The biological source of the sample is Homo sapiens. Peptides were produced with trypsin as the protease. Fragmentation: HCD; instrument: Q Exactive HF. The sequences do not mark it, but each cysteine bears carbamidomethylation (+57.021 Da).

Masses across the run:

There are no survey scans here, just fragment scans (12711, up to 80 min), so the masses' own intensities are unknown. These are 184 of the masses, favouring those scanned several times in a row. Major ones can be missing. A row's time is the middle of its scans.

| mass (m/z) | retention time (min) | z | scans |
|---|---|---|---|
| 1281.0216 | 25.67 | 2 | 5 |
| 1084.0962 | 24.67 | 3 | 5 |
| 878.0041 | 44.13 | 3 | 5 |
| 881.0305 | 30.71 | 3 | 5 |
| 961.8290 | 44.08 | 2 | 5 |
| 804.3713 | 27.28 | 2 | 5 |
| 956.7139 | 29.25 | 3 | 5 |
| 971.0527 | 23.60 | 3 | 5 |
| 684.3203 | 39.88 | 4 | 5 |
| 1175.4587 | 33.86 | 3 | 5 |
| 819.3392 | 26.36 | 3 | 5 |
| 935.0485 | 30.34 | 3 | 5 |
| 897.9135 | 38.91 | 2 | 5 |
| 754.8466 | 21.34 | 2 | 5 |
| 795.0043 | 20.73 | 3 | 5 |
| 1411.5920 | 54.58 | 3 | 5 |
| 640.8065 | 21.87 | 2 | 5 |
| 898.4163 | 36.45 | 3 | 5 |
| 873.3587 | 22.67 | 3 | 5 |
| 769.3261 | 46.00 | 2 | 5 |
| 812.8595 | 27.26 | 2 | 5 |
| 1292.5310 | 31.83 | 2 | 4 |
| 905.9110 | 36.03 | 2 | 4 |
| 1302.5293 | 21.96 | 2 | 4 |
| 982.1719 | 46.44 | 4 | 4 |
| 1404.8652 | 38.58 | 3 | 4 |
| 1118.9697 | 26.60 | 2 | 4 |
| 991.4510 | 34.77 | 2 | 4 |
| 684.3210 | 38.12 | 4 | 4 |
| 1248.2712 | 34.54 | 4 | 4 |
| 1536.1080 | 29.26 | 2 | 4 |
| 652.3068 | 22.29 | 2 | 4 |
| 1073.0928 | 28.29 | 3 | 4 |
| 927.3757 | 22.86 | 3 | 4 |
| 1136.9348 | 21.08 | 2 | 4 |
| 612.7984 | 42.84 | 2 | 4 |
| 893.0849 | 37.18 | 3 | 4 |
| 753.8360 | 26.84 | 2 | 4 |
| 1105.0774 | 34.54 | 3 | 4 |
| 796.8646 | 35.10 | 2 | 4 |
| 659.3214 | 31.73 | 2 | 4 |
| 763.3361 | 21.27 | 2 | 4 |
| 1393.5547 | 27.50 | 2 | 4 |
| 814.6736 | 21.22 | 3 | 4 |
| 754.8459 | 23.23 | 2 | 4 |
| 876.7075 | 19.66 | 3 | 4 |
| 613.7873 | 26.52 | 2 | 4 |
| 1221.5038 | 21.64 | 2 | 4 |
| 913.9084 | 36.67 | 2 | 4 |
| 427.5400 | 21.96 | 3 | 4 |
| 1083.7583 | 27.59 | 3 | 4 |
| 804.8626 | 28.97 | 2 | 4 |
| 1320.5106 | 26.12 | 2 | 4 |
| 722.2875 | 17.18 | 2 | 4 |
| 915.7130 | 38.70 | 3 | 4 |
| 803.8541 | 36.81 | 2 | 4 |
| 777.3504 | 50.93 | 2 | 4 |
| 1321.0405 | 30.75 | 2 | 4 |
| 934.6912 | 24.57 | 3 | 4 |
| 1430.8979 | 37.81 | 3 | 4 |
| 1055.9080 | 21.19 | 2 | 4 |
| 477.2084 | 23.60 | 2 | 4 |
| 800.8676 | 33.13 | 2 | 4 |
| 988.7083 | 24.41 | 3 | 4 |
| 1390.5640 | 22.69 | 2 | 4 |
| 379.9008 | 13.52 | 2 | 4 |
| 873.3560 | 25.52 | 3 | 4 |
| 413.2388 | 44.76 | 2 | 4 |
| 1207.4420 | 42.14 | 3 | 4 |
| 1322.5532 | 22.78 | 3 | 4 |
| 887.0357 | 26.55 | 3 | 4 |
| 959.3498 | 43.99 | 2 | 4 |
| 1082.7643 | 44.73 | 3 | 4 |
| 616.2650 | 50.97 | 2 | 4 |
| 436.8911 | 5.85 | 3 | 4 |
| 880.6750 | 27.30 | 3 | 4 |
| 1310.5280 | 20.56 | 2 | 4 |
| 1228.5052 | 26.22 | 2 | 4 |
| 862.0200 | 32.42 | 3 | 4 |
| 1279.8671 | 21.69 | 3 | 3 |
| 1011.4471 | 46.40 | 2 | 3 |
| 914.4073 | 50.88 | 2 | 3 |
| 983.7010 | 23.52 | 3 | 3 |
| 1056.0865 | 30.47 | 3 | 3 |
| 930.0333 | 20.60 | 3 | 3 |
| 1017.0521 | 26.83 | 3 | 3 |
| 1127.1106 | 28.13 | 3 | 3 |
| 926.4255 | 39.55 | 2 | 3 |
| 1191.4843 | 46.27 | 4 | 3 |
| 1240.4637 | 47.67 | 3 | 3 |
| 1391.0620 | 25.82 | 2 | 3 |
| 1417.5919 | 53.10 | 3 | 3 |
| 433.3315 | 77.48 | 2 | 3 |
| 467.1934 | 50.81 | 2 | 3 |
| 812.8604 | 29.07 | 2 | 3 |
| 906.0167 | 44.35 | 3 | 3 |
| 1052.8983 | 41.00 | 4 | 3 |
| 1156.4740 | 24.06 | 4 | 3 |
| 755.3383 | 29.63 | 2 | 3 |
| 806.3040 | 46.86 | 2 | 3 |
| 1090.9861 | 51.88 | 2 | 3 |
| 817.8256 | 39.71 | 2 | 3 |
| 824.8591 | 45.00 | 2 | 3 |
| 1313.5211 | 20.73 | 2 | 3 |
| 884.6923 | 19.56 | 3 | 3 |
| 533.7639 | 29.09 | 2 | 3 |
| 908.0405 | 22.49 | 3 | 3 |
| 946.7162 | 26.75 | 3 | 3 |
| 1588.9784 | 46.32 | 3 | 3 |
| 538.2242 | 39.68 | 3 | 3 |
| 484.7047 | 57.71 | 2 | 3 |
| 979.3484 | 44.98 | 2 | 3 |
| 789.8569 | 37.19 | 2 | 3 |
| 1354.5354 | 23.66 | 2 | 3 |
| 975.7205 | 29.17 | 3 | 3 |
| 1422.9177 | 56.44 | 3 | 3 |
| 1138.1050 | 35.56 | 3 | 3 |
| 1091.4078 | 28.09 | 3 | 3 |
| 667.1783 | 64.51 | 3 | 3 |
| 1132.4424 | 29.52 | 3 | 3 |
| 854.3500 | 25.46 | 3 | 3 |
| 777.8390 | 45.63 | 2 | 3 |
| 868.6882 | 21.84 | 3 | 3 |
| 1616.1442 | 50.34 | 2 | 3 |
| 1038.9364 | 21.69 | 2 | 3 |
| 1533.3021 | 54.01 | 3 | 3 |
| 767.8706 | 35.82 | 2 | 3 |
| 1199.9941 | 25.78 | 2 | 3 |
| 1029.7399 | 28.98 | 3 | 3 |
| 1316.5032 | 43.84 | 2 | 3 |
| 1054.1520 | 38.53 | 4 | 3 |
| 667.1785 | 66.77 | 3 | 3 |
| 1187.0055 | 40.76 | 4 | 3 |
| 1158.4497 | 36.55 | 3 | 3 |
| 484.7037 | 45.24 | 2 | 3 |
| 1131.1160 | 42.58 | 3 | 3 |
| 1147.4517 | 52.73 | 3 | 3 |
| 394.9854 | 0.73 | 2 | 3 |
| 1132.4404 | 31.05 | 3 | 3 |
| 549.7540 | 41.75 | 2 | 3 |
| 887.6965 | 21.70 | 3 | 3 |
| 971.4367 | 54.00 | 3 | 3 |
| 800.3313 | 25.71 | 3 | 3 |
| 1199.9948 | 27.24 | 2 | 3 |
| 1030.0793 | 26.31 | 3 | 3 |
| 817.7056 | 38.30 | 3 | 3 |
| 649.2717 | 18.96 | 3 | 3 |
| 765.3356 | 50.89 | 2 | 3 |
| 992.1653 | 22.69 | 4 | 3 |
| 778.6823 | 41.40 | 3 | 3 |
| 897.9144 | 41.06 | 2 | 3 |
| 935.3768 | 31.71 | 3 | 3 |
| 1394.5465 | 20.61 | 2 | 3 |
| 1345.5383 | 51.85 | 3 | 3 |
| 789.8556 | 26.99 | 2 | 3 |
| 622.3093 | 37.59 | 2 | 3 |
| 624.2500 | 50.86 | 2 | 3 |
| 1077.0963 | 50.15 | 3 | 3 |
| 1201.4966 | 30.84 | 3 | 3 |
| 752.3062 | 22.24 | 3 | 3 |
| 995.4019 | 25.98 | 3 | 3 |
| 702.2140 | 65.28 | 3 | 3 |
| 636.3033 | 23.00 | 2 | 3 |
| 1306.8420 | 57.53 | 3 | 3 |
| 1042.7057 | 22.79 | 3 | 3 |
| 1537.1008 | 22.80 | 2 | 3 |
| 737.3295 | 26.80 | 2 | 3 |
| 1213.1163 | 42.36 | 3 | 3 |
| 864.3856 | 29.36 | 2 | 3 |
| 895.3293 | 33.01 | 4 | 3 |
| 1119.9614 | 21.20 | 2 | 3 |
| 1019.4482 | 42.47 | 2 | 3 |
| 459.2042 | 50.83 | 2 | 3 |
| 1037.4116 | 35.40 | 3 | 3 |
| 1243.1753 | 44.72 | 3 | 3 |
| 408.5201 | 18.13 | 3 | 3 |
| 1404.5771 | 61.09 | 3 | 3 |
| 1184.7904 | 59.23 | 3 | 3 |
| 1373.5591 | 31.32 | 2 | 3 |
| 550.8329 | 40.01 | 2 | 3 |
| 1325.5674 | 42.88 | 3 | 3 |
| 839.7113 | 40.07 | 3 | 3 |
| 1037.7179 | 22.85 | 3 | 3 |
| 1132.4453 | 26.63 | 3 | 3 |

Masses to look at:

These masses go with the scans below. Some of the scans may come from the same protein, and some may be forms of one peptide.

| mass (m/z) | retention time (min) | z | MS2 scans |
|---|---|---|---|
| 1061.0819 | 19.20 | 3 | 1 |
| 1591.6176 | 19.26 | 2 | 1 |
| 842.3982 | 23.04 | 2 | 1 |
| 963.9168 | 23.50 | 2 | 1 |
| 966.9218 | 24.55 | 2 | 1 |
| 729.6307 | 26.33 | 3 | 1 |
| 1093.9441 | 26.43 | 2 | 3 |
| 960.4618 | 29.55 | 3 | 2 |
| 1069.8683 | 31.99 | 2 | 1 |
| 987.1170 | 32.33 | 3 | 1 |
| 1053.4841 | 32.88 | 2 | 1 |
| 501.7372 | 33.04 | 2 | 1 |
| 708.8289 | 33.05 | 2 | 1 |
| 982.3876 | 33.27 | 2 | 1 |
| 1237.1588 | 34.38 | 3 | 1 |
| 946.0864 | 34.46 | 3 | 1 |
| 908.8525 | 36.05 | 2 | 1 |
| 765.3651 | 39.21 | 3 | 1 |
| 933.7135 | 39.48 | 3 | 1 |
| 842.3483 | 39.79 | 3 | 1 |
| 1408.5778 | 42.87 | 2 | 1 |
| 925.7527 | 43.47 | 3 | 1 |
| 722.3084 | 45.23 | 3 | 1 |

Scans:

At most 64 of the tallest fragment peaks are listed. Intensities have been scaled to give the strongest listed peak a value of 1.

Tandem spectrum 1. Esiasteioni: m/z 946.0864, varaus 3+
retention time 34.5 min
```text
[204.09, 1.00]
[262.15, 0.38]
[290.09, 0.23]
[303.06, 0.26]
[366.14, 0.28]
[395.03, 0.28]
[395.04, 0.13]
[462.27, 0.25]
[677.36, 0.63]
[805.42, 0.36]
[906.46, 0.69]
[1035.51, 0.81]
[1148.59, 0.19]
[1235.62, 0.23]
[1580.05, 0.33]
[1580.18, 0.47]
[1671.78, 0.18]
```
Annotation: y2 = 262.15; y4 = 462.27; y6 = 677.36; y7 = 805.42; y8 = 906.46; y9 = 1035.51; y10 = 1148.59; y11 = 1235.62
Possible peptides: {"SQSSEGVSSLSSS(ph)PSNSLETQSQSLSR": "doubtful", "S(ph)QSSEGVSSLSSSPSNSLETQSQSLSR": "doubtful", "SQSS(ph)EGVSSLSSSPSNSLETQSQSLSR": "doubtful", "SQS(ph)SEGVSSLSSSPSNSLETQSQSLSR": "doubtful"}
The peaks do not settle the modification site.

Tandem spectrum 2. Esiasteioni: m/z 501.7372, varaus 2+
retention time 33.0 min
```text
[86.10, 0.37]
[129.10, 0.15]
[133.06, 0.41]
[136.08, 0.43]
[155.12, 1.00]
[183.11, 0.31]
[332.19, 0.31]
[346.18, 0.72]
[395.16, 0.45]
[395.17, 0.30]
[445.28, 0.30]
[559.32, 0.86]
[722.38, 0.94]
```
Annotation: Imm-L/I = 86.10; y1-H2O = 129.10; Imm-Y = 136.08; b2-H3PO4 = 183.11; y4 = 332.19; b3-H3PO4 = 346.18; y5 = 445.28; y6 = 559.32; y7 = 722.38
Possible peptides: {"S(ph)LYNLGGAK": "confident"}

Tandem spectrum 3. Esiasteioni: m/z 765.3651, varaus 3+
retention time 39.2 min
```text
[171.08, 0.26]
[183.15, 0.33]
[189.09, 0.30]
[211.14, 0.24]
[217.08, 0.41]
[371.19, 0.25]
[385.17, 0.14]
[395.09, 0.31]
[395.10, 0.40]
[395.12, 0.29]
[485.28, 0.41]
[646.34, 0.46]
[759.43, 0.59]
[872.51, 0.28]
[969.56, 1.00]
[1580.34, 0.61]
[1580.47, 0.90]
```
Annotation: internal-PL-CO = 183.15; a2 = 189.09; internal-PL = 211.14; b2 = 217.08; internal-LEQ = 371.19; b4-H2O = 385.17; y8++ = 485.28; y5 = 646.34; y6 = 759.43; y7 = 872.51; y8 = 969.56
Possible peptides: {"TDSVKT(ph)PESEGNPLLEQLEK": "doubtful", "TDS(ph)VKTPESEGNPLLEQLEK": "doubtful", "TDSVKTPES(ph)EGNPLLEQLEK": "doubtful"}
The peaks do not settle the modification site.

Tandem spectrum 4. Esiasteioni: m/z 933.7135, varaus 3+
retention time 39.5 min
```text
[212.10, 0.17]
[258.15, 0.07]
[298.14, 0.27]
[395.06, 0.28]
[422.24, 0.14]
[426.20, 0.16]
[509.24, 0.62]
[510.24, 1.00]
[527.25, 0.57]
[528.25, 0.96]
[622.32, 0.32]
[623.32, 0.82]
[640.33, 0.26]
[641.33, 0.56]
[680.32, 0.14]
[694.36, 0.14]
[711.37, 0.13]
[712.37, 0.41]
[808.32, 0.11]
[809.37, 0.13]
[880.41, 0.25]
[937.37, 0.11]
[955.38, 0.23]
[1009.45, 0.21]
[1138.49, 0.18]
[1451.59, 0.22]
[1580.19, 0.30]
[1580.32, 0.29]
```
Annotation: y2-NH3 = 258.15; y3 = 422.24; y5 = 680.32; b7 = 808.32; y6 = 809.37; y7 = 880.41; b8-H2O = 937.37; b8 = 955.38; y8 = 1009.45; y9 = 1138.49; y12-H3PO4 = 1451.59
Possible peptides: {"TTQSM(ox)QDFPVVDS(ph)EEEAEEEFQK": "fairly confident"}

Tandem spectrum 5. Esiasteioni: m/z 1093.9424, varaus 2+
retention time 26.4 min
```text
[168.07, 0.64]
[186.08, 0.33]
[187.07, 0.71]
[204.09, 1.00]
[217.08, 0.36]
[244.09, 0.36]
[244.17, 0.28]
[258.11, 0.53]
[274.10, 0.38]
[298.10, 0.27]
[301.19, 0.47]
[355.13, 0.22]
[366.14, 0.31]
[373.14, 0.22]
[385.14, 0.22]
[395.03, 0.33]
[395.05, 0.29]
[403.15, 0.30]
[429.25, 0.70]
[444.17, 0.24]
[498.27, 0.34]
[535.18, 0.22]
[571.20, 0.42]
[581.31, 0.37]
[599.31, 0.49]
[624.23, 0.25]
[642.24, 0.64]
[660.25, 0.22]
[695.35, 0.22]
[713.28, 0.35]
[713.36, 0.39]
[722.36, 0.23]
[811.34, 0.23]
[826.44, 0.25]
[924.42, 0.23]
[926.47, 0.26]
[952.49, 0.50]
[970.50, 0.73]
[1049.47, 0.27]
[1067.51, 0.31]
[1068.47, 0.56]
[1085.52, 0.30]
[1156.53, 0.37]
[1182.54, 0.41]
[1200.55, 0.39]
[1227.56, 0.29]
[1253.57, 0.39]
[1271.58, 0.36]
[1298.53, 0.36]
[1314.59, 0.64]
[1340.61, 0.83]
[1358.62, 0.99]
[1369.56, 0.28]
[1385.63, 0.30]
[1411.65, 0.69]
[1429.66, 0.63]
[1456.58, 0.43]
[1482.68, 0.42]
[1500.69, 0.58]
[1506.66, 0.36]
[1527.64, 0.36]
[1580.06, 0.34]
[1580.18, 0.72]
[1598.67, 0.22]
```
Annotation: internal-EG = 187.07; b2 = 217.08; internal-GEG = 244.09; y2 = 244.17; internal-GEA = 258.11; b3 = 274.10; y3 = 301.19; internal-EGEG = 373.14; b4-H2O = 385.14; b4 = 403.15; y5 = 429.25; y6-H3PO4 = 498.27; b6-H2O = 571.20; y7-H3PO4 = 599.31; b7-H2O = 642.24; b7 = 660.25; b8-H2O = 713.28; y8-H3PO4 = 713.36; y8 = 811.34; y9-H3PO4 = 826.44; y9 = 924.42; y11-H3PO4 = 970.50; y11 = 1068.47; y12-H3PO4 = 1085.52; y13-H3PO4 = 1200.55; y14-H3PO4 = 1271.58; y13 = 1298.53; y15-H3PO4 = 1358.62; y14 = 1369.56; y16-H3PO4 = 1429.66; y17-H3PO4 = 1500.69; y16 = 1527.64; y17 = 1598.67
Possible peptides: {"SEGEGEAASADDGSLNTS(ph)GAGPK": "confident"}

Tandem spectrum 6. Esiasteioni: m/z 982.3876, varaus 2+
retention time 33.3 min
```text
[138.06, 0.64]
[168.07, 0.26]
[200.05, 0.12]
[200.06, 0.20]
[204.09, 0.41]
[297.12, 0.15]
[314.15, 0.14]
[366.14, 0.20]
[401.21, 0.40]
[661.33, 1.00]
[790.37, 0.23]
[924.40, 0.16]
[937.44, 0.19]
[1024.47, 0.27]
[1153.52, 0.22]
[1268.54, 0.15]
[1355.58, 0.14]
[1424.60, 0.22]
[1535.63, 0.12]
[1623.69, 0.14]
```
Annotation: b3-NH3 = 297.12; b3 = 314.15; y3 = 401.21; y5 = 661.33; y6 = 790.37; y7 = 937.44; y8 = 1024.47; y9 = 1153.52; y10 = 1268.54; y11 = 1355.58; y12-H3PO4 = 1424.60; y14-H3PO4 = 1623.69
Possible peptides: {"QNAQS(ph)SDESFEPYPER": "fairly confident", "QNAQSS(ph)DESFEPYPER": "doubtful"}
The peaks do not settle the modification site.

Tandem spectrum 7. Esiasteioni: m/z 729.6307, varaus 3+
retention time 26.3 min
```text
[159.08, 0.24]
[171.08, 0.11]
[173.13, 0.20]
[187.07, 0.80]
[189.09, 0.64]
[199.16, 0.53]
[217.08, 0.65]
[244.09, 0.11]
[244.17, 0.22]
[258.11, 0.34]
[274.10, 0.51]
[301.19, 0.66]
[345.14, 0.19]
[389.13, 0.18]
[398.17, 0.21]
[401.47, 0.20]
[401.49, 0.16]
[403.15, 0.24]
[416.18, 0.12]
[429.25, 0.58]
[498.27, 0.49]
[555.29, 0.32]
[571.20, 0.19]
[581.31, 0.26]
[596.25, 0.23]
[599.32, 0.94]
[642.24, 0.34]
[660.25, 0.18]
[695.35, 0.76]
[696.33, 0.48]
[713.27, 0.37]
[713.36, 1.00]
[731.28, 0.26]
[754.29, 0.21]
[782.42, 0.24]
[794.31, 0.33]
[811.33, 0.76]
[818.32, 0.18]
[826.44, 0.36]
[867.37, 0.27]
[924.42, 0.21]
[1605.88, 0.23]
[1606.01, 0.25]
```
Same neutral mass as scan 5, at another charge and at about the same time. Shared peaks include scan 5's b3, b4, b7, y2, y3, y5, y8 and y9.
Annotation: internal-AS = 159.08; internal-EG = 187.07; a2 = 189.09; b2 = 217.08; internal-GEG = 244.09; y2 = 244.17; internal-GEA = 258.11; b3 = 274.10; y3 = 301.19; internal-ASAD = 345.14; internal-SADD = 389.13; b4 = 403.15; y5 = 429.25; y6-H3PO4 = 498.27; b6-H2O = 571.20; y6 = 596.25; y7-H3PO4 = 599.32; b7-H2O = 642.24; b7 = 660.25; b8-H2O = 713.27; y8-H3PO4 = 713.36; b8 = 731.28; y8-NH3 = 794.31; y8 = 811.33; b9 = 818.32; y9-H3PO4 = 826.44; y9 = 924.42
Possible peptides: {"SEGEGEAASADDGSLNTS(ph)GAGPK": "confident"}

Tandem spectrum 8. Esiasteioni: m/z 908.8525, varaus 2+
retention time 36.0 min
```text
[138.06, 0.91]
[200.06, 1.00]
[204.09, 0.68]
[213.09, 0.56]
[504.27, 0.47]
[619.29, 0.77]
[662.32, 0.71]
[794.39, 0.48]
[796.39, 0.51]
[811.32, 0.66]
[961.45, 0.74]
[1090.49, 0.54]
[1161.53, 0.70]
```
Annotation: b2-H3PO4 = 213.09; y4 = 504.27; y5 = 619.29; y8 = 961.45; y9 = 1090.49; y10 = 1161.53
Possible peptides: {"ET(ph)ESEAEDNLDDLEK": "tentative", "ETES(ph)EAEDNLDDLEK": "doubtful"}
The peaks do not settle the modification site.

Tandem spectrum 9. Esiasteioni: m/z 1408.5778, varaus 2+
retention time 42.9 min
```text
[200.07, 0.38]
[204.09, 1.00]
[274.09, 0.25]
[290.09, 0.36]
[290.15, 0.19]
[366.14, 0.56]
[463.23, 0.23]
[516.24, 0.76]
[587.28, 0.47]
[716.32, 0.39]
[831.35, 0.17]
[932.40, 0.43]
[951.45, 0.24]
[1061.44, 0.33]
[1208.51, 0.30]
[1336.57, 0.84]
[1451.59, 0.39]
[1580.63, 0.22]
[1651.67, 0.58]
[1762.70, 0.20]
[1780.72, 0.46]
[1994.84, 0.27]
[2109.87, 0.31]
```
Annotation: y2 = 290.15; y4 = 516.24; y5 = 587.28; y6 = 716.32; y7 = 831.35; y8 = 932.40; y9 = 1061.44; y10 = 1208.51; y12 = 1336.57; y13 = 1451.59; y14 = 1580.63; y15 = 1651.67; y16-H2O = 1762.70; y16 = 1780.72; y18 = 1994.84; y19 = 2109.87
Possible peptides: {"GSS(ph)PGIQDTLEAEDGAFETDEAPEDR": "leaning", "GS(ph)SPGIQDTLEAEDGAFETDEAPEDR": "doubtful"}
The peaks do not settle the modification site.

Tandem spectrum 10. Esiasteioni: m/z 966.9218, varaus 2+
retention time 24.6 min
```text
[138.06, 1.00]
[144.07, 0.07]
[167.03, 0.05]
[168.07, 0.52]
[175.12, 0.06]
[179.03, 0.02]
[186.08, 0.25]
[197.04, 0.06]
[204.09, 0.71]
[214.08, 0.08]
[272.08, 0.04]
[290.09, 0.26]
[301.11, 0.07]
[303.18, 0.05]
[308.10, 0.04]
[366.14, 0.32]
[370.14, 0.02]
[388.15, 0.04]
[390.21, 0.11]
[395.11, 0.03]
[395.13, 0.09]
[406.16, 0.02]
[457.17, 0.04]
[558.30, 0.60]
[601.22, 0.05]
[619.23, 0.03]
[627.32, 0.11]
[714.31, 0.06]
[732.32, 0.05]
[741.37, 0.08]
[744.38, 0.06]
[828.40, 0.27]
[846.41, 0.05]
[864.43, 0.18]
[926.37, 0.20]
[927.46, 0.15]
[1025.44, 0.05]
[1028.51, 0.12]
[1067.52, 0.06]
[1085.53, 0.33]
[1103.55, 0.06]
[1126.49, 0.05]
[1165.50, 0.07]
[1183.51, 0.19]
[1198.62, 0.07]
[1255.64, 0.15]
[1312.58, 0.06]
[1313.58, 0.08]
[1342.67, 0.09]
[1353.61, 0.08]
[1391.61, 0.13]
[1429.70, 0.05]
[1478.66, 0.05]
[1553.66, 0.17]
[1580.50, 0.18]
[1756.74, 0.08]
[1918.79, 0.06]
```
Annotation: y1 = 175.12; b3-H2O = 214.08; b4-H2O = 301.11; y2 = 303.18; b5-H2O = 388.15; y3 = 390.21; b5 = 406.16; y5 = 558.30; b8-H2O = 619.23; y6-H3PO4 = 627.32; b9-H2O = 732.32; y7-H3PO4 = 741.37; y8-H3PO4 = 828.40; y8 = 926.37; y9-H3PO4 = 927.46; y9 = 1025.44; y10-H3PO4 = 1028.51; y11-H3PO4 = 1085.53; y10 = 1126.49; y11-H2O = 1165.50; y11 = 1183.51; y12-H3PO4 = 1198.62; y13-H3PO4 = 1255.64; y14-H3PO4 = 1342.67; y13 = 1353.61; y15-H3PO4 = 1429.70
Possible peptides: {"SSGSSSSGLGTVSNS(ph)PASQR": "confident"}

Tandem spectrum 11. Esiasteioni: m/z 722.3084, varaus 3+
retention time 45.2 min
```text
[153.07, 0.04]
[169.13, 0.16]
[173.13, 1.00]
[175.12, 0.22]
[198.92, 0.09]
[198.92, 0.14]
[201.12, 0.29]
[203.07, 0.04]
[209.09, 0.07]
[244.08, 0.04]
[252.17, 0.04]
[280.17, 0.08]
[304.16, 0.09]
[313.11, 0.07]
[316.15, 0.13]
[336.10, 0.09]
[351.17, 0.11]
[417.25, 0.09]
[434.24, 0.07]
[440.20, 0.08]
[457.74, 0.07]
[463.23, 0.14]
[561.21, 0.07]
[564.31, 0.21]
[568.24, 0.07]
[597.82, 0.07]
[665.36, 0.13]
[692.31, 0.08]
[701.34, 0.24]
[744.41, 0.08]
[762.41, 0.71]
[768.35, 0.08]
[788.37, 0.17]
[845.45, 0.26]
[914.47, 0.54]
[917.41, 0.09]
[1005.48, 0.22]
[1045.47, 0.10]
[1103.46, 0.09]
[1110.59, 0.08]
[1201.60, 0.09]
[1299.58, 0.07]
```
Annotation: a2 = 173.13; y1 = 175.12; b2 = 201.12; internal-DS = 203.07; y2 = 304.16; b3 = 316.15; internal-GPT(ph) = 336.10; y3 = 417.25; y4 = 564.31; y5 = 665.36; y6-H2O = 744.41; y6 = 762.41; b8-H3PO4 = 768.35; y7-H3PO4 = 845.45; y8-H3PO4 = 1005.48; y8 = 1103.46; y10-H3PO4 = 1201.60; y10 = 1299.58
Possible peptides: {"TVDSQGPT(ph)PVCT(ph)PTFLER": "leaning", "TVDS(ph)QGPTPVCT(ph)PTFLER": "doubtful"}
The peaks do not settle the modification site.

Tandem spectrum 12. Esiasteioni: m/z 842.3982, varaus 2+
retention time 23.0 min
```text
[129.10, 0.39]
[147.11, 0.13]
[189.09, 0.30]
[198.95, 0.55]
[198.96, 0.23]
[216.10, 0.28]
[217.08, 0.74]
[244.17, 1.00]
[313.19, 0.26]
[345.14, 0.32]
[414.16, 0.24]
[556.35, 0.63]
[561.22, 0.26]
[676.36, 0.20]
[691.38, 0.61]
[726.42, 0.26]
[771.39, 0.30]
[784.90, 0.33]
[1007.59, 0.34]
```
Annotation: y1-H2O = 129.10; y1 = 147.11; a2 = 189.09; internal-SQ = 216.10; b2 = 217.08; y2 = 244.17; internal-PSK = 313.19; internal-ESQ = 345.14; b4-H2O = 414.16; y5 = 556.35; b5 = 561.22; y7-H3PO4 = 726.42
Possible peptides: {"SESQESLVTS(ph)PSKPK": "fairly confident"}

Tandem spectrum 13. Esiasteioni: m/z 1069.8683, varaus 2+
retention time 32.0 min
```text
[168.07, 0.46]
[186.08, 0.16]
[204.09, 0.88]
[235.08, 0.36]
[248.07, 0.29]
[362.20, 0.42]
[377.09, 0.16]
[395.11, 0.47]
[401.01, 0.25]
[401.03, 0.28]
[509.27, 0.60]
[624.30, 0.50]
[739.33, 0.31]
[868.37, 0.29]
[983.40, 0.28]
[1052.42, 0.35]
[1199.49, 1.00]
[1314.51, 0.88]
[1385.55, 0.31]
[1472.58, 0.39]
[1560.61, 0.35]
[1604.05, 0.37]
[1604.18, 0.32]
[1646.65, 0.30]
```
Annotation: internal-SM(ox) = 235.08; b2 = 248.07; y3 = 362.20; b3-H2O = 377.09; b3 = 395.11; y4 = 509.27; y5 = 624.30; y6 = 739.33; y7 = 868.37; y8 = 983.40; y9-H3PO4 = 1052.42; y10-H3PO4 = 1199.49; y11-H3PO4 = 1314.51; y12-H3PO4 = 1385.55; y13-H3PO4 = 1472.58; y15-H3PO4 = 1646.65
Possible peptides: {"CSM(ox)SSSADFS(ph)DEDDFSQK": "confident"}

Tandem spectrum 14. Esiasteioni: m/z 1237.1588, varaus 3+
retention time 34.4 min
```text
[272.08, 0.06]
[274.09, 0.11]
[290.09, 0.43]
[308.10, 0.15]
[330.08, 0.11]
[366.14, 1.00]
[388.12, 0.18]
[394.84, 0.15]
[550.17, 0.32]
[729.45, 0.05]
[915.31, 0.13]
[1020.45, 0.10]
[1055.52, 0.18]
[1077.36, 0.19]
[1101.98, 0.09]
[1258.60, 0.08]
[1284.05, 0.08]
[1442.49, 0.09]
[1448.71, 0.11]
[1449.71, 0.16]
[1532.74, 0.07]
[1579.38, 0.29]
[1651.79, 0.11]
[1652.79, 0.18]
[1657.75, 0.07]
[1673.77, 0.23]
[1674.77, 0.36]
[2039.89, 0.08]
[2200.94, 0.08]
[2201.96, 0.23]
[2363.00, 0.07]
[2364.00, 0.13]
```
Annotation: nothing assigned
Possible peptides: no confident match

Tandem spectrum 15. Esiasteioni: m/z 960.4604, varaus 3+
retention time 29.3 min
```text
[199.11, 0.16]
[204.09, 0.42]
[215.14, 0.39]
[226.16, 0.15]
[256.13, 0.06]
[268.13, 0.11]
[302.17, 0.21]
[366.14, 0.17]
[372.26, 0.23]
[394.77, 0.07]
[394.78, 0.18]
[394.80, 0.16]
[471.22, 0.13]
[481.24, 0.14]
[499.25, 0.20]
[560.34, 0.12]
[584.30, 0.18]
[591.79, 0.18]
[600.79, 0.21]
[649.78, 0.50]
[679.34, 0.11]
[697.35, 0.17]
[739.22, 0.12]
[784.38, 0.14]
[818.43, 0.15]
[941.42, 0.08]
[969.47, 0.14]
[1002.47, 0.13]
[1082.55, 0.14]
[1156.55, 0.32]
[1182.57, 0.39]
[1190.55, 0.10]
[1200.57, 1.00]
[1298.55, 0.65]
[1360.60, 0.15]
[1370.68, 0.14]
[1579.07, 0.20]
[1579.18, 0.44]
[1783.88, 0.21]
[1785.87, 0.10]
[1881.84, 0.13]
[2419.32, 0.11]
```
Annotation: internal-PT = 199.11; b2 = 215.14; internal-PK = 226.16; internal-PAS = 256.13; b3 = 302.17; y3 = 372.26; internal-PTSQG = 471.22; internal-PASATA = 499.25; y5 = 560.34; internal-PTSQGI = 584.30; y11-H3PO4++ = 600.79; y11++ = 649.78; internal-PTS(ph)DEE = 739.22; y7 = 818.43; y17++ = 941.42; y9-H3PO4 = 1002.47; y23++ = 1190.55; y11-H3PO4 = 1200.57; y11 = 1298.55; y13-H3PO4 = 1370.68; y17-H3PO4 = 1783.88; y17 = 1881.84
Possible peptides: {"TLSPTPASATAPTSQGIPTS(ph)DEESTPKK": "leaning", "TLSPTPASATAPTSQGIPT(ph)SDEESTPKK": "doubtful"}
The peaks do not settle the modification site.

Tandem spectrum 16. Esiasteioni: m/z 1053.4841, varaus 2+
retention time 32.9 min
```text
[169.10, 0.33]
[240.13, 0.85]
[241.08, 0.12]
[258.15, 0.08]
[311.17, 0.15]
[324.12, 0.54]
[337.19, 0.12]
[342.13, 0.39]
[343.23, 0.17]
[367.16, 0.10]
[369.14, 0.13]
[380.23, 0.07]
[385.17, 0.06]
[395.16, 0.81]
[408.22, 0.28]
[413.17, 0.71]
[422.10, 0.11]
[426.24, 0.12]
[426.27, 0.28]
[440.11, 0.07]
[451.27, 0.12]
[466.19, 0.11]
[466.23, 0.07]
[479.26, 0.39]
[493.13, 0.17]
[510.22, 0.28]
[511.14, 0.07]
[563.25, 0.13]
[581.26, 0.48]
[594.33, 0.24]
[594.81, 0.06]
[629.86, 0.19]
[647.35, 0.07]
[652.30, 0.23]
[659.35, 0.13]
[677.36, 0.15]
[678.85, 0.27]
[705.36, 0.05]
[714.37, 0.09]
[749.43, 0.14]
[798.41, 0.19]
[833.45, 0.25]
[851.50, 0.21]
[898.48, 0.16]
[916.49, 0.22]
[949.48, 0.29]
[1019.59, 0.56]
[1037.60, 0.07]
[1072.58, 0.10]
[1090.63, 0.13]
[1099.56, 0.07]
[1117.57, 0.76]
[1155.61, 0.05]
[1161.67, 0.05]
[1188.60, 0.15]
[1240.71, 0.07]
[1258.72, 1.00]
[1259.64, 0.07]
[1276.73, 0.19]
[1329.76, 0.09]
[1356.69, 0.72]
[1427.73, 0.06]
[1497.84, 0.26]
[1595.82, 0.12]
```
Annotation: internal-AP = 169.10; internal-APA = 240.13; b2-H3PO4 = 241.08; internal-EK = 258.15; internal-APAA = 311.17; internal-PAAP = 337.19; b3-H3PO4 = 342.13; y3 = 343.23; internal-PAAPA = 408.22; b4-H3PO4 = 413.17; b3-H2O = 422.10; internal-PAEK = 426.24; y4-H3PO4 = 426.27; b3 = 440.11; internal-PAPAE = 466.23; internal-PAAPAA = 479.26; b4-H2O = 493.13; b5-H3PO4 = 510.22; b4 = 511.14; b6-H3PO4 = 581.26; internal-PAPAEK = 594.33; y11++ = 594.81; y13-H3PO4++ = 629.86; b7-H3PO4 = 652.30; y13++ = 678.85; y14-H2O++ = 705.36; y14++ = 714.37; y16-H3PO4++ = 749.43; y16++ = 798.41; y8-H3PO4 = 851.50; y8 = 949.48; y10-H3PO4 = 1019.59; y11-H3PO4 = 1090.63; y10-H2O = 1099.56; y10 = 1117.57; y12-H3PO4 = 1161.67; y11 = 1188.60; y13-H3PO4 = 1258.72; y12 = 1259.64; y14-H3PO4 = 1329.76; y13 = 1356.69; y14 = 1427.73; y16-H3PO4 = 1497.84; y16 = 1595.82
Possible peptides: {"(ac)-S(ph)ETAPAAPAAPAPAEKT(ph)PVK": "fairly confident"}

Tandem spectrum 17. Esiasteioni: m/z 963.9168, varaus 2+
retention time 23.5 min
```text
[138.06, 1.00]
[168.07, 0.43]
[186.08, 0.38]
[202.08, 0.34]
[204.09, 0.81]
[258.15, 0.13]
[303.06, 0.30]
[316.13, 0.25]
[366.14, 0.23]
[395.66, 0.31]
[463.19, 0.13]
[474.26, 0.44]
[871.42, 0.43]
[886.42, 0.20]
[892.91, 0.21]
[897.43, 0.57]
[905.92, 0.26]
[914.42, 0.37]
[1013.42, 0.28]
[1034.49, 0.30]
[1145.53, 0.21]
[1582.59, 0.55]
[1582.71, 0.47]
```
Annotation: b2 = 202.08; y2-H2O = 258.15; b3 = 316.13; b4 = 463.19; y4 = 474.26; a8 = 886.42; b8 = 914.42; y9 = 1013.42
Possible peptides: {"NSNFSVQHPSSTS(ph)PTEK": "tentative", "NSNFSVQHPS(ph)STSPTEK": "doubtful", "NSNFSVQHPSS(ph)TSPTEK": "doubtful"}
The peaks do not settle the modification site.

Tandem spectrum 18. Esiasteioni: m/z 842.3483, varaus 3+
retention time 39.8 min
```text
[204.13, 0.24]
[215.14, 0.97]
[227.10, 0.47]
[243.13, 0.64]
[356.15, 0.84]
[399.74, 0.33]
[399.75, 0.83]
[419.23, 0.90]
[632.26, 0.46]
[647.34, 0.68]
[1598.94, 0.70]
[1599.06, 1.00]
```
Annotation: y2 = 204.13; a2 = 215.14; internal-PE = 227.10; b2 = 243.13; internal-PEE = 356.15; y4 = 419.23; internal-PEEFE = 632.26; y6 = 647.34
Possible peptides: {"ELYPEEFETDSS(ph)DQQDITNGK": "doubtful", "ELYPEEFETDS(ph)SDQQDITNGK": "doubtful", "ELYPEEFET(ph)DSSDQQDITNGK": "doubtful"}
The peaks do not settle the modification site.

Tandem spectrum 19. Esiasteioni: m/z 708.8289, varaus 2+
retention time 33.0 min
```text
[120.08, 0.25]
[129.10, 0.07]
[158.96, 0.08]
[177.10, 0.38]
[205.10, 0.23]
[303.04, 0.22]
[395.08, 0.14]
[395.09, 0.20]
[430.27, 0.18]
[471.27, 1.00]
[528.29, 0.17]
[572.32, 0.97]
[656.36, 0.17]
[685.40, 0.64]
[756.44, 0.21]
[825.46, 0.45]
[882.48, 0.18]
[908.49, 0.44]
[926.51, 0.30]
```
Annotation: Imm-F = 120.08; a2 = 177.10; b2 = 205.10; y5 = 471.27; y6 = 572.32; y7 = 685.40; y8 = 756.44; y9-H3PO4 = 825.46; y10-H3PO4 = 926.51
Possible peptides: {"GFSTTS(ph)AITPAAGR": "fairly confident"}

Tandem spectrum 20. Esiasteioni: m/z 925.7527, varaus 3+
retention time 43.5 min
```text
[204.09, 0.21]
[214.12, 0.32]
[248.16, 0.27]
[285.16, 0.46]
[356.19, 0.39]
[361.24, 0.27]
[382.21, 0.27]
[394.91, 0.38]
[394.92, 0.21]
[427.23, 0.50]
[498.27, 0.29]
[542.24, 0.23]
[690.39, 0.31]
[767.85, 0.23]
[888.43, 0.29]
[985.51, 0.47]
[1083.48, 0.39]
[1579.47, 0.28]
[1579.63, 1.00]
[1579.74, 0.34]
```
Annotation: b3 = 214.12; y2 = 248.16; b4 = 285.16; b5 = 356.19; y3 = 361.24; b6 = 427.23; b7 = 498.27; y9++ = 542.24; y6 = 690.39; y14-H3PO4++ = 767.85; b11 = 888.43; y9-H3PO4 = 985.51; y9 = 1083.48
Possible peptides: {"AAAAAAAATM(ox)ALAAPSS(ph)PTPES(ph)PTMLTK": "tentative", "AAAAAAAATM(ox)ALAAPS(ph)SPTPES(ph)PTMLTK": "doubtful"}
The peaks do not settle the modification site.

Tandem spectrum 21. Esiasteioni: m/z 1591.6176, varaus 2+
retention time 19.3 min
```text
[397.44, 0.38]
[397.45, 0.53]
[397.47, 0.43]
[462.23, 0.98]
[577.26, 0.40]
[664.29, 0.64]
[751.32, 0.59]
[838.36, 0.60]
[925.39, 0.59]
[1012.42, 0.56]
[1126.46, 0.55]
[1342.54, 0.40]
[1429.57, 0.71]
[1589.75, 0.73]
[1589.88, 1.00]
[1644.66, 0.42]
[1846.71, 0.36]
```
Annotation: y5 = 462.23; y6 = 577.26; y7 = 664.29; y8 = 751.32; y9 = 838.36; y10 = 925.39; y11 = 1012.42; y12 = 1126.46; y14 = 1342.54; y15 = 1429.57; y17 = 1644.66; y19 = 1846.71
Possible peptides: {"ELSEGSEESSDGQSDSQSSENSSSSSDGGSNK as its M+1 isotope": "leaning", "ELSEGSEESSDGQ(deam)SDSQSSENSSSSSDGGSNK": "doubtful"}
A deamidated peptide is hard to tell from a heavier isotope of the unmodified one.

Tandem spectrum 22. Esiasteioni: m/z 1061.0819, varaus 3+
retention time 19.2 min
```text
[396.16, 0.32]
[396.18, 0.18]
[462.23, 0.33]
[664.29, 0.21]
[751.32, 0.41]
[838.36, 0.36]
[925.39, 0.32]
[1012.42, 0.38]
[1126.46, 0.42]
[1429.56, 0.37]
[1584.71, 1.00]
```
Annotation: y5 = 462.23; y7 = 664.29; y8 = 751.32; y9 = 838.36; y10 = 925.39; y11 = 1012.42; y12 = 1126.46; y15 = 1429.56
Possible peptides: {"ELSEGSEESSDGQSDSQSSENSSSSSDGGSNK": "fairly confident"}

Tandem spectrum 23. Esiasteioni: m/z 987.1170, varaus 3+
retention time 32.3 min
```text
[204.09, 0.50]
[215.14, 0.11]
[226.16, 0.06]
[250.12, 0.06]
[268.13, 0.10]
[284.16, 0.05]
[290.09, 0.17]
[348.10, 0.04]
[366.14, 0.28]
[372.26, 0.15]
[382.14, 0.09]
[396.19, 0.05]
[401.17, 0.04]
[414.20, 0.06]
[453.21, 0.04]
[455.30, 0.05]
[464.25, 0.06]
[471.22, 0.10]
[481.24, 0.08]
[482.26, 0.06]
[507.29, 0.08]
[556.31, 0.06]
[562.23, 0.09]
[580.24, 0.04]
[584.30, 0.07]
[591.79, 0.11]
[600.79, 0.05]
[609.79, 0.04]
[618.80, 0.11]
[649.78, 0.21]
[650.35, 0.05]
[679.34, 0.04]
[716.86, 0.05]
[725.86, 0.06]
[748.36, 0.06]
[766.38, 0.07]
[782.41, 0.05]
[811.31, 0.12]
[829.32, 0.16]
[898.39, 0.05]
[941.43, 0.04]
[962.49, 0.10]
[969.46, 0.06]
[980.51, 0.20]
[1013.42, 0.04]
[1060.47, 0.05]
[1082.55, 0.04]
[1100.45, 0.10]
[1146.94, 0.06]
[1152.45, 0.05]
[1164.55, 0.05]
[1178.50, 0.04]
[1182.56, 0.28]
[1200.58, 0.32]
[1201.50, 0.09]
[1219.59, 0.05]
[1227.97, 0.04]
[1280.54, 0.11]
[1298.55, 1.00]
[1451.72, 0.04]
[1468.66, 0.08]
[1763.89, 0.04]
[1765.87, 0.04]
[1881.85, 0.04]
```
Annotation: b2 = 215.14; internal-PK = 226.16; b3-H3PO4 = 284.16; y3 = 372.26; b3 = 382.14; internal-PTSD = 401.17; internal-PTSQ = 414.20; y4-H3PO4 = 455.30; internal-PTSQG = 471.22; b5-H3PO4 = 482.26; b5-H2O = 562.23; b5 = 580.24; internal-PTSQGI = 584.30; y11-H3PO4++ = 600.79; y11++ = 649.78; b7-H3PO4 = 650.35; y7 = 898.39; y17++ = 941.43; b11-H3PO4 = 980.51; y8 = 1013.42; b11-H2O = 1060.47; y9 = 1100.45; y11-H3PO4 = 1200.58; y10 = 1201.50; y11-H2O = 1280.54; y11 = 1298.55; y13 = 1468.66; y17 = 1881.85
Possible peptides: {"TLS(ph)PTPASATAPTSQGIPTSDEEST(ph)PKK": "leaning", "TLS(ph)PTPASATAPTSQGIPTSDEES(ph)TPKK": "doubtful"}
The peaks do not settle the modification site.

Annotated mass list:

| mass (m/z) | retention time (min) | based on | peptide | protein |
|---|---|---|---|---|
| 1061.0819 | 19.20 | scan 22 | ELSEGSEESSDGQSDSQSSENSSSSSDGGSNK | ASXL2 |
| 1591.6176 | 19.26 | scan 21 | ELSEGSEESSDGQSDSQSSENSSSSSDGGSNK as its M+1 isotope (uncertain) | ASXL2 |
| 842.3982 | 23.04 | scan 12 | SESQESLVTS(ph)PSKPK | ASXL2 |
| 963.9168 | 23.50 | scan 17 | NSNFSVQHPSSTS(ph)PTEK (site uncertain) | ERCC6 |
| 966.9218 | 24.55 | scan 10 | SSGSSSSGLGTVSNS(ph)PASQR | PHF8 |
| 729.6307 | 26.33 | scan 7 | SEGEGEAASADDGSLNTS(ph)GAGPK | BABAM1 |
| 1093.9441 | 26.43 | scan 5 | SEGEGEAASADDGSLNTS(ph)GAGPK | BABAM1 |
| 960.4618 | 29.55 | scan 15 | TLSPTPASATAPTSQGIPTS(ph)DEESTPKK (site uncertain) | INCENP |
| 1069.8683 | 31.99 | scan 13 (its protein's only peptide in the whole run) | CSM(ox)SSSADFS(ph)DEDDFSQK | DST (rests on one peptide) |
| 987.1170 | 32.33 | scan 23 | TLS(ph)PTPASATAPTSQGIPTSDEEST(ph)PKK (site uncertain) | INCENP |
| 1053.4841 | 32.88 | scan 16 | (ac)-S(ph)ETAPAAPAAPAPAEKT(ph)PVK | H1-4 |
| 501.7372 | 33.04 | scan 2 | S(ph)LYNLGGAK | KRT75 (or a close relative), a contaminant |
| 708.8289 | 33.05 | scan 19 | GFSTTS(ph)AITPAAGR | KRT75 (or a close relative), a contaminant |
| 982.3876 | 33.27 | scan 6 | QNAQS(ph)SDESFEPYPER (site uncertain) | ZNF276 |
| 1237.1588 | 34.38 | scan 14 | unlabelled | - |
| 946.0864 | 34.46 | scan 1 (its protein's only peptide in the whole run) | SQSSEGVSSLSSS(ph)PSNSLETQSQSLSR (only a guess) | UBE4B, if the peptide is right (rests on one peptide) |
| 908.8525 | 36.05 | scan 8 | ET(ph)ESEAEDNLDDLEK (site uncertain) | SRRM1 |
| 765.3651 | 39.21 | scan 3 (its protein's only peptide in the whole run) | TDSVKT(ph)PESEGNPLLEQLEK (site uncertain) | JDP2 (rests on one peptide) |
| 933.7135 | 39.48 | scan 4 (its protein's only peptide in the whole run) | TTQSM(ox)QDFPVVDS(ph)EEEAEEEFQK | TFIP11 (rests on one peptide) |
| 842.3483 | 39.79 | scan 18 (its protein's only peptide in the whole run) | ELYPEEFETDSS(ph)DQQDITNGK (only a guess) | NKAPD1, if the peptide is right (rests on one peptide) |
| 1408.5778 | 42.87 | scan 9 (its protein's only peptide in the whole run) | GSS(ph)PGIQDTLEAEDGAFETDEAPEDR (site uncertain) | WDR3 (rests on one peptide) |
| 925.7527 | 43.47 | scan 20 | AAAAAAAATM(ox)ALAAPSS(ph)PTPES(ph)PTMLTK (site uncertain) | INCENP |
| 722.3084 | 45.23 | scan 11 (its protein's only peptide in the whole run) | TVDSQGPT(ph)PVCT(ph)PTFLER (site uncertain) | NIFK (rests on one peptide) |

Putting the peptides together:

- Scans 2 and 19: 2 peptides of Keratin, type II cytoskeletal 75 (KRT75, O95678), a common contaminant. These scans cover residues 16-29 and 61-69 of its 551 residues.
- Scans 12, 21 and 22: 2 peptides of Putative Polycomb group protein ASXL2 (ASXL2, Q76L83). These scans cover residues 93-124 and 515-529 of its 1435 residues.
- Scans 15, 20 and 23: 2 peptides of Inner centromere protein (INCENP, Q9NQS7). These scans cover residues 127-154 and 195-222 of its 918 residues.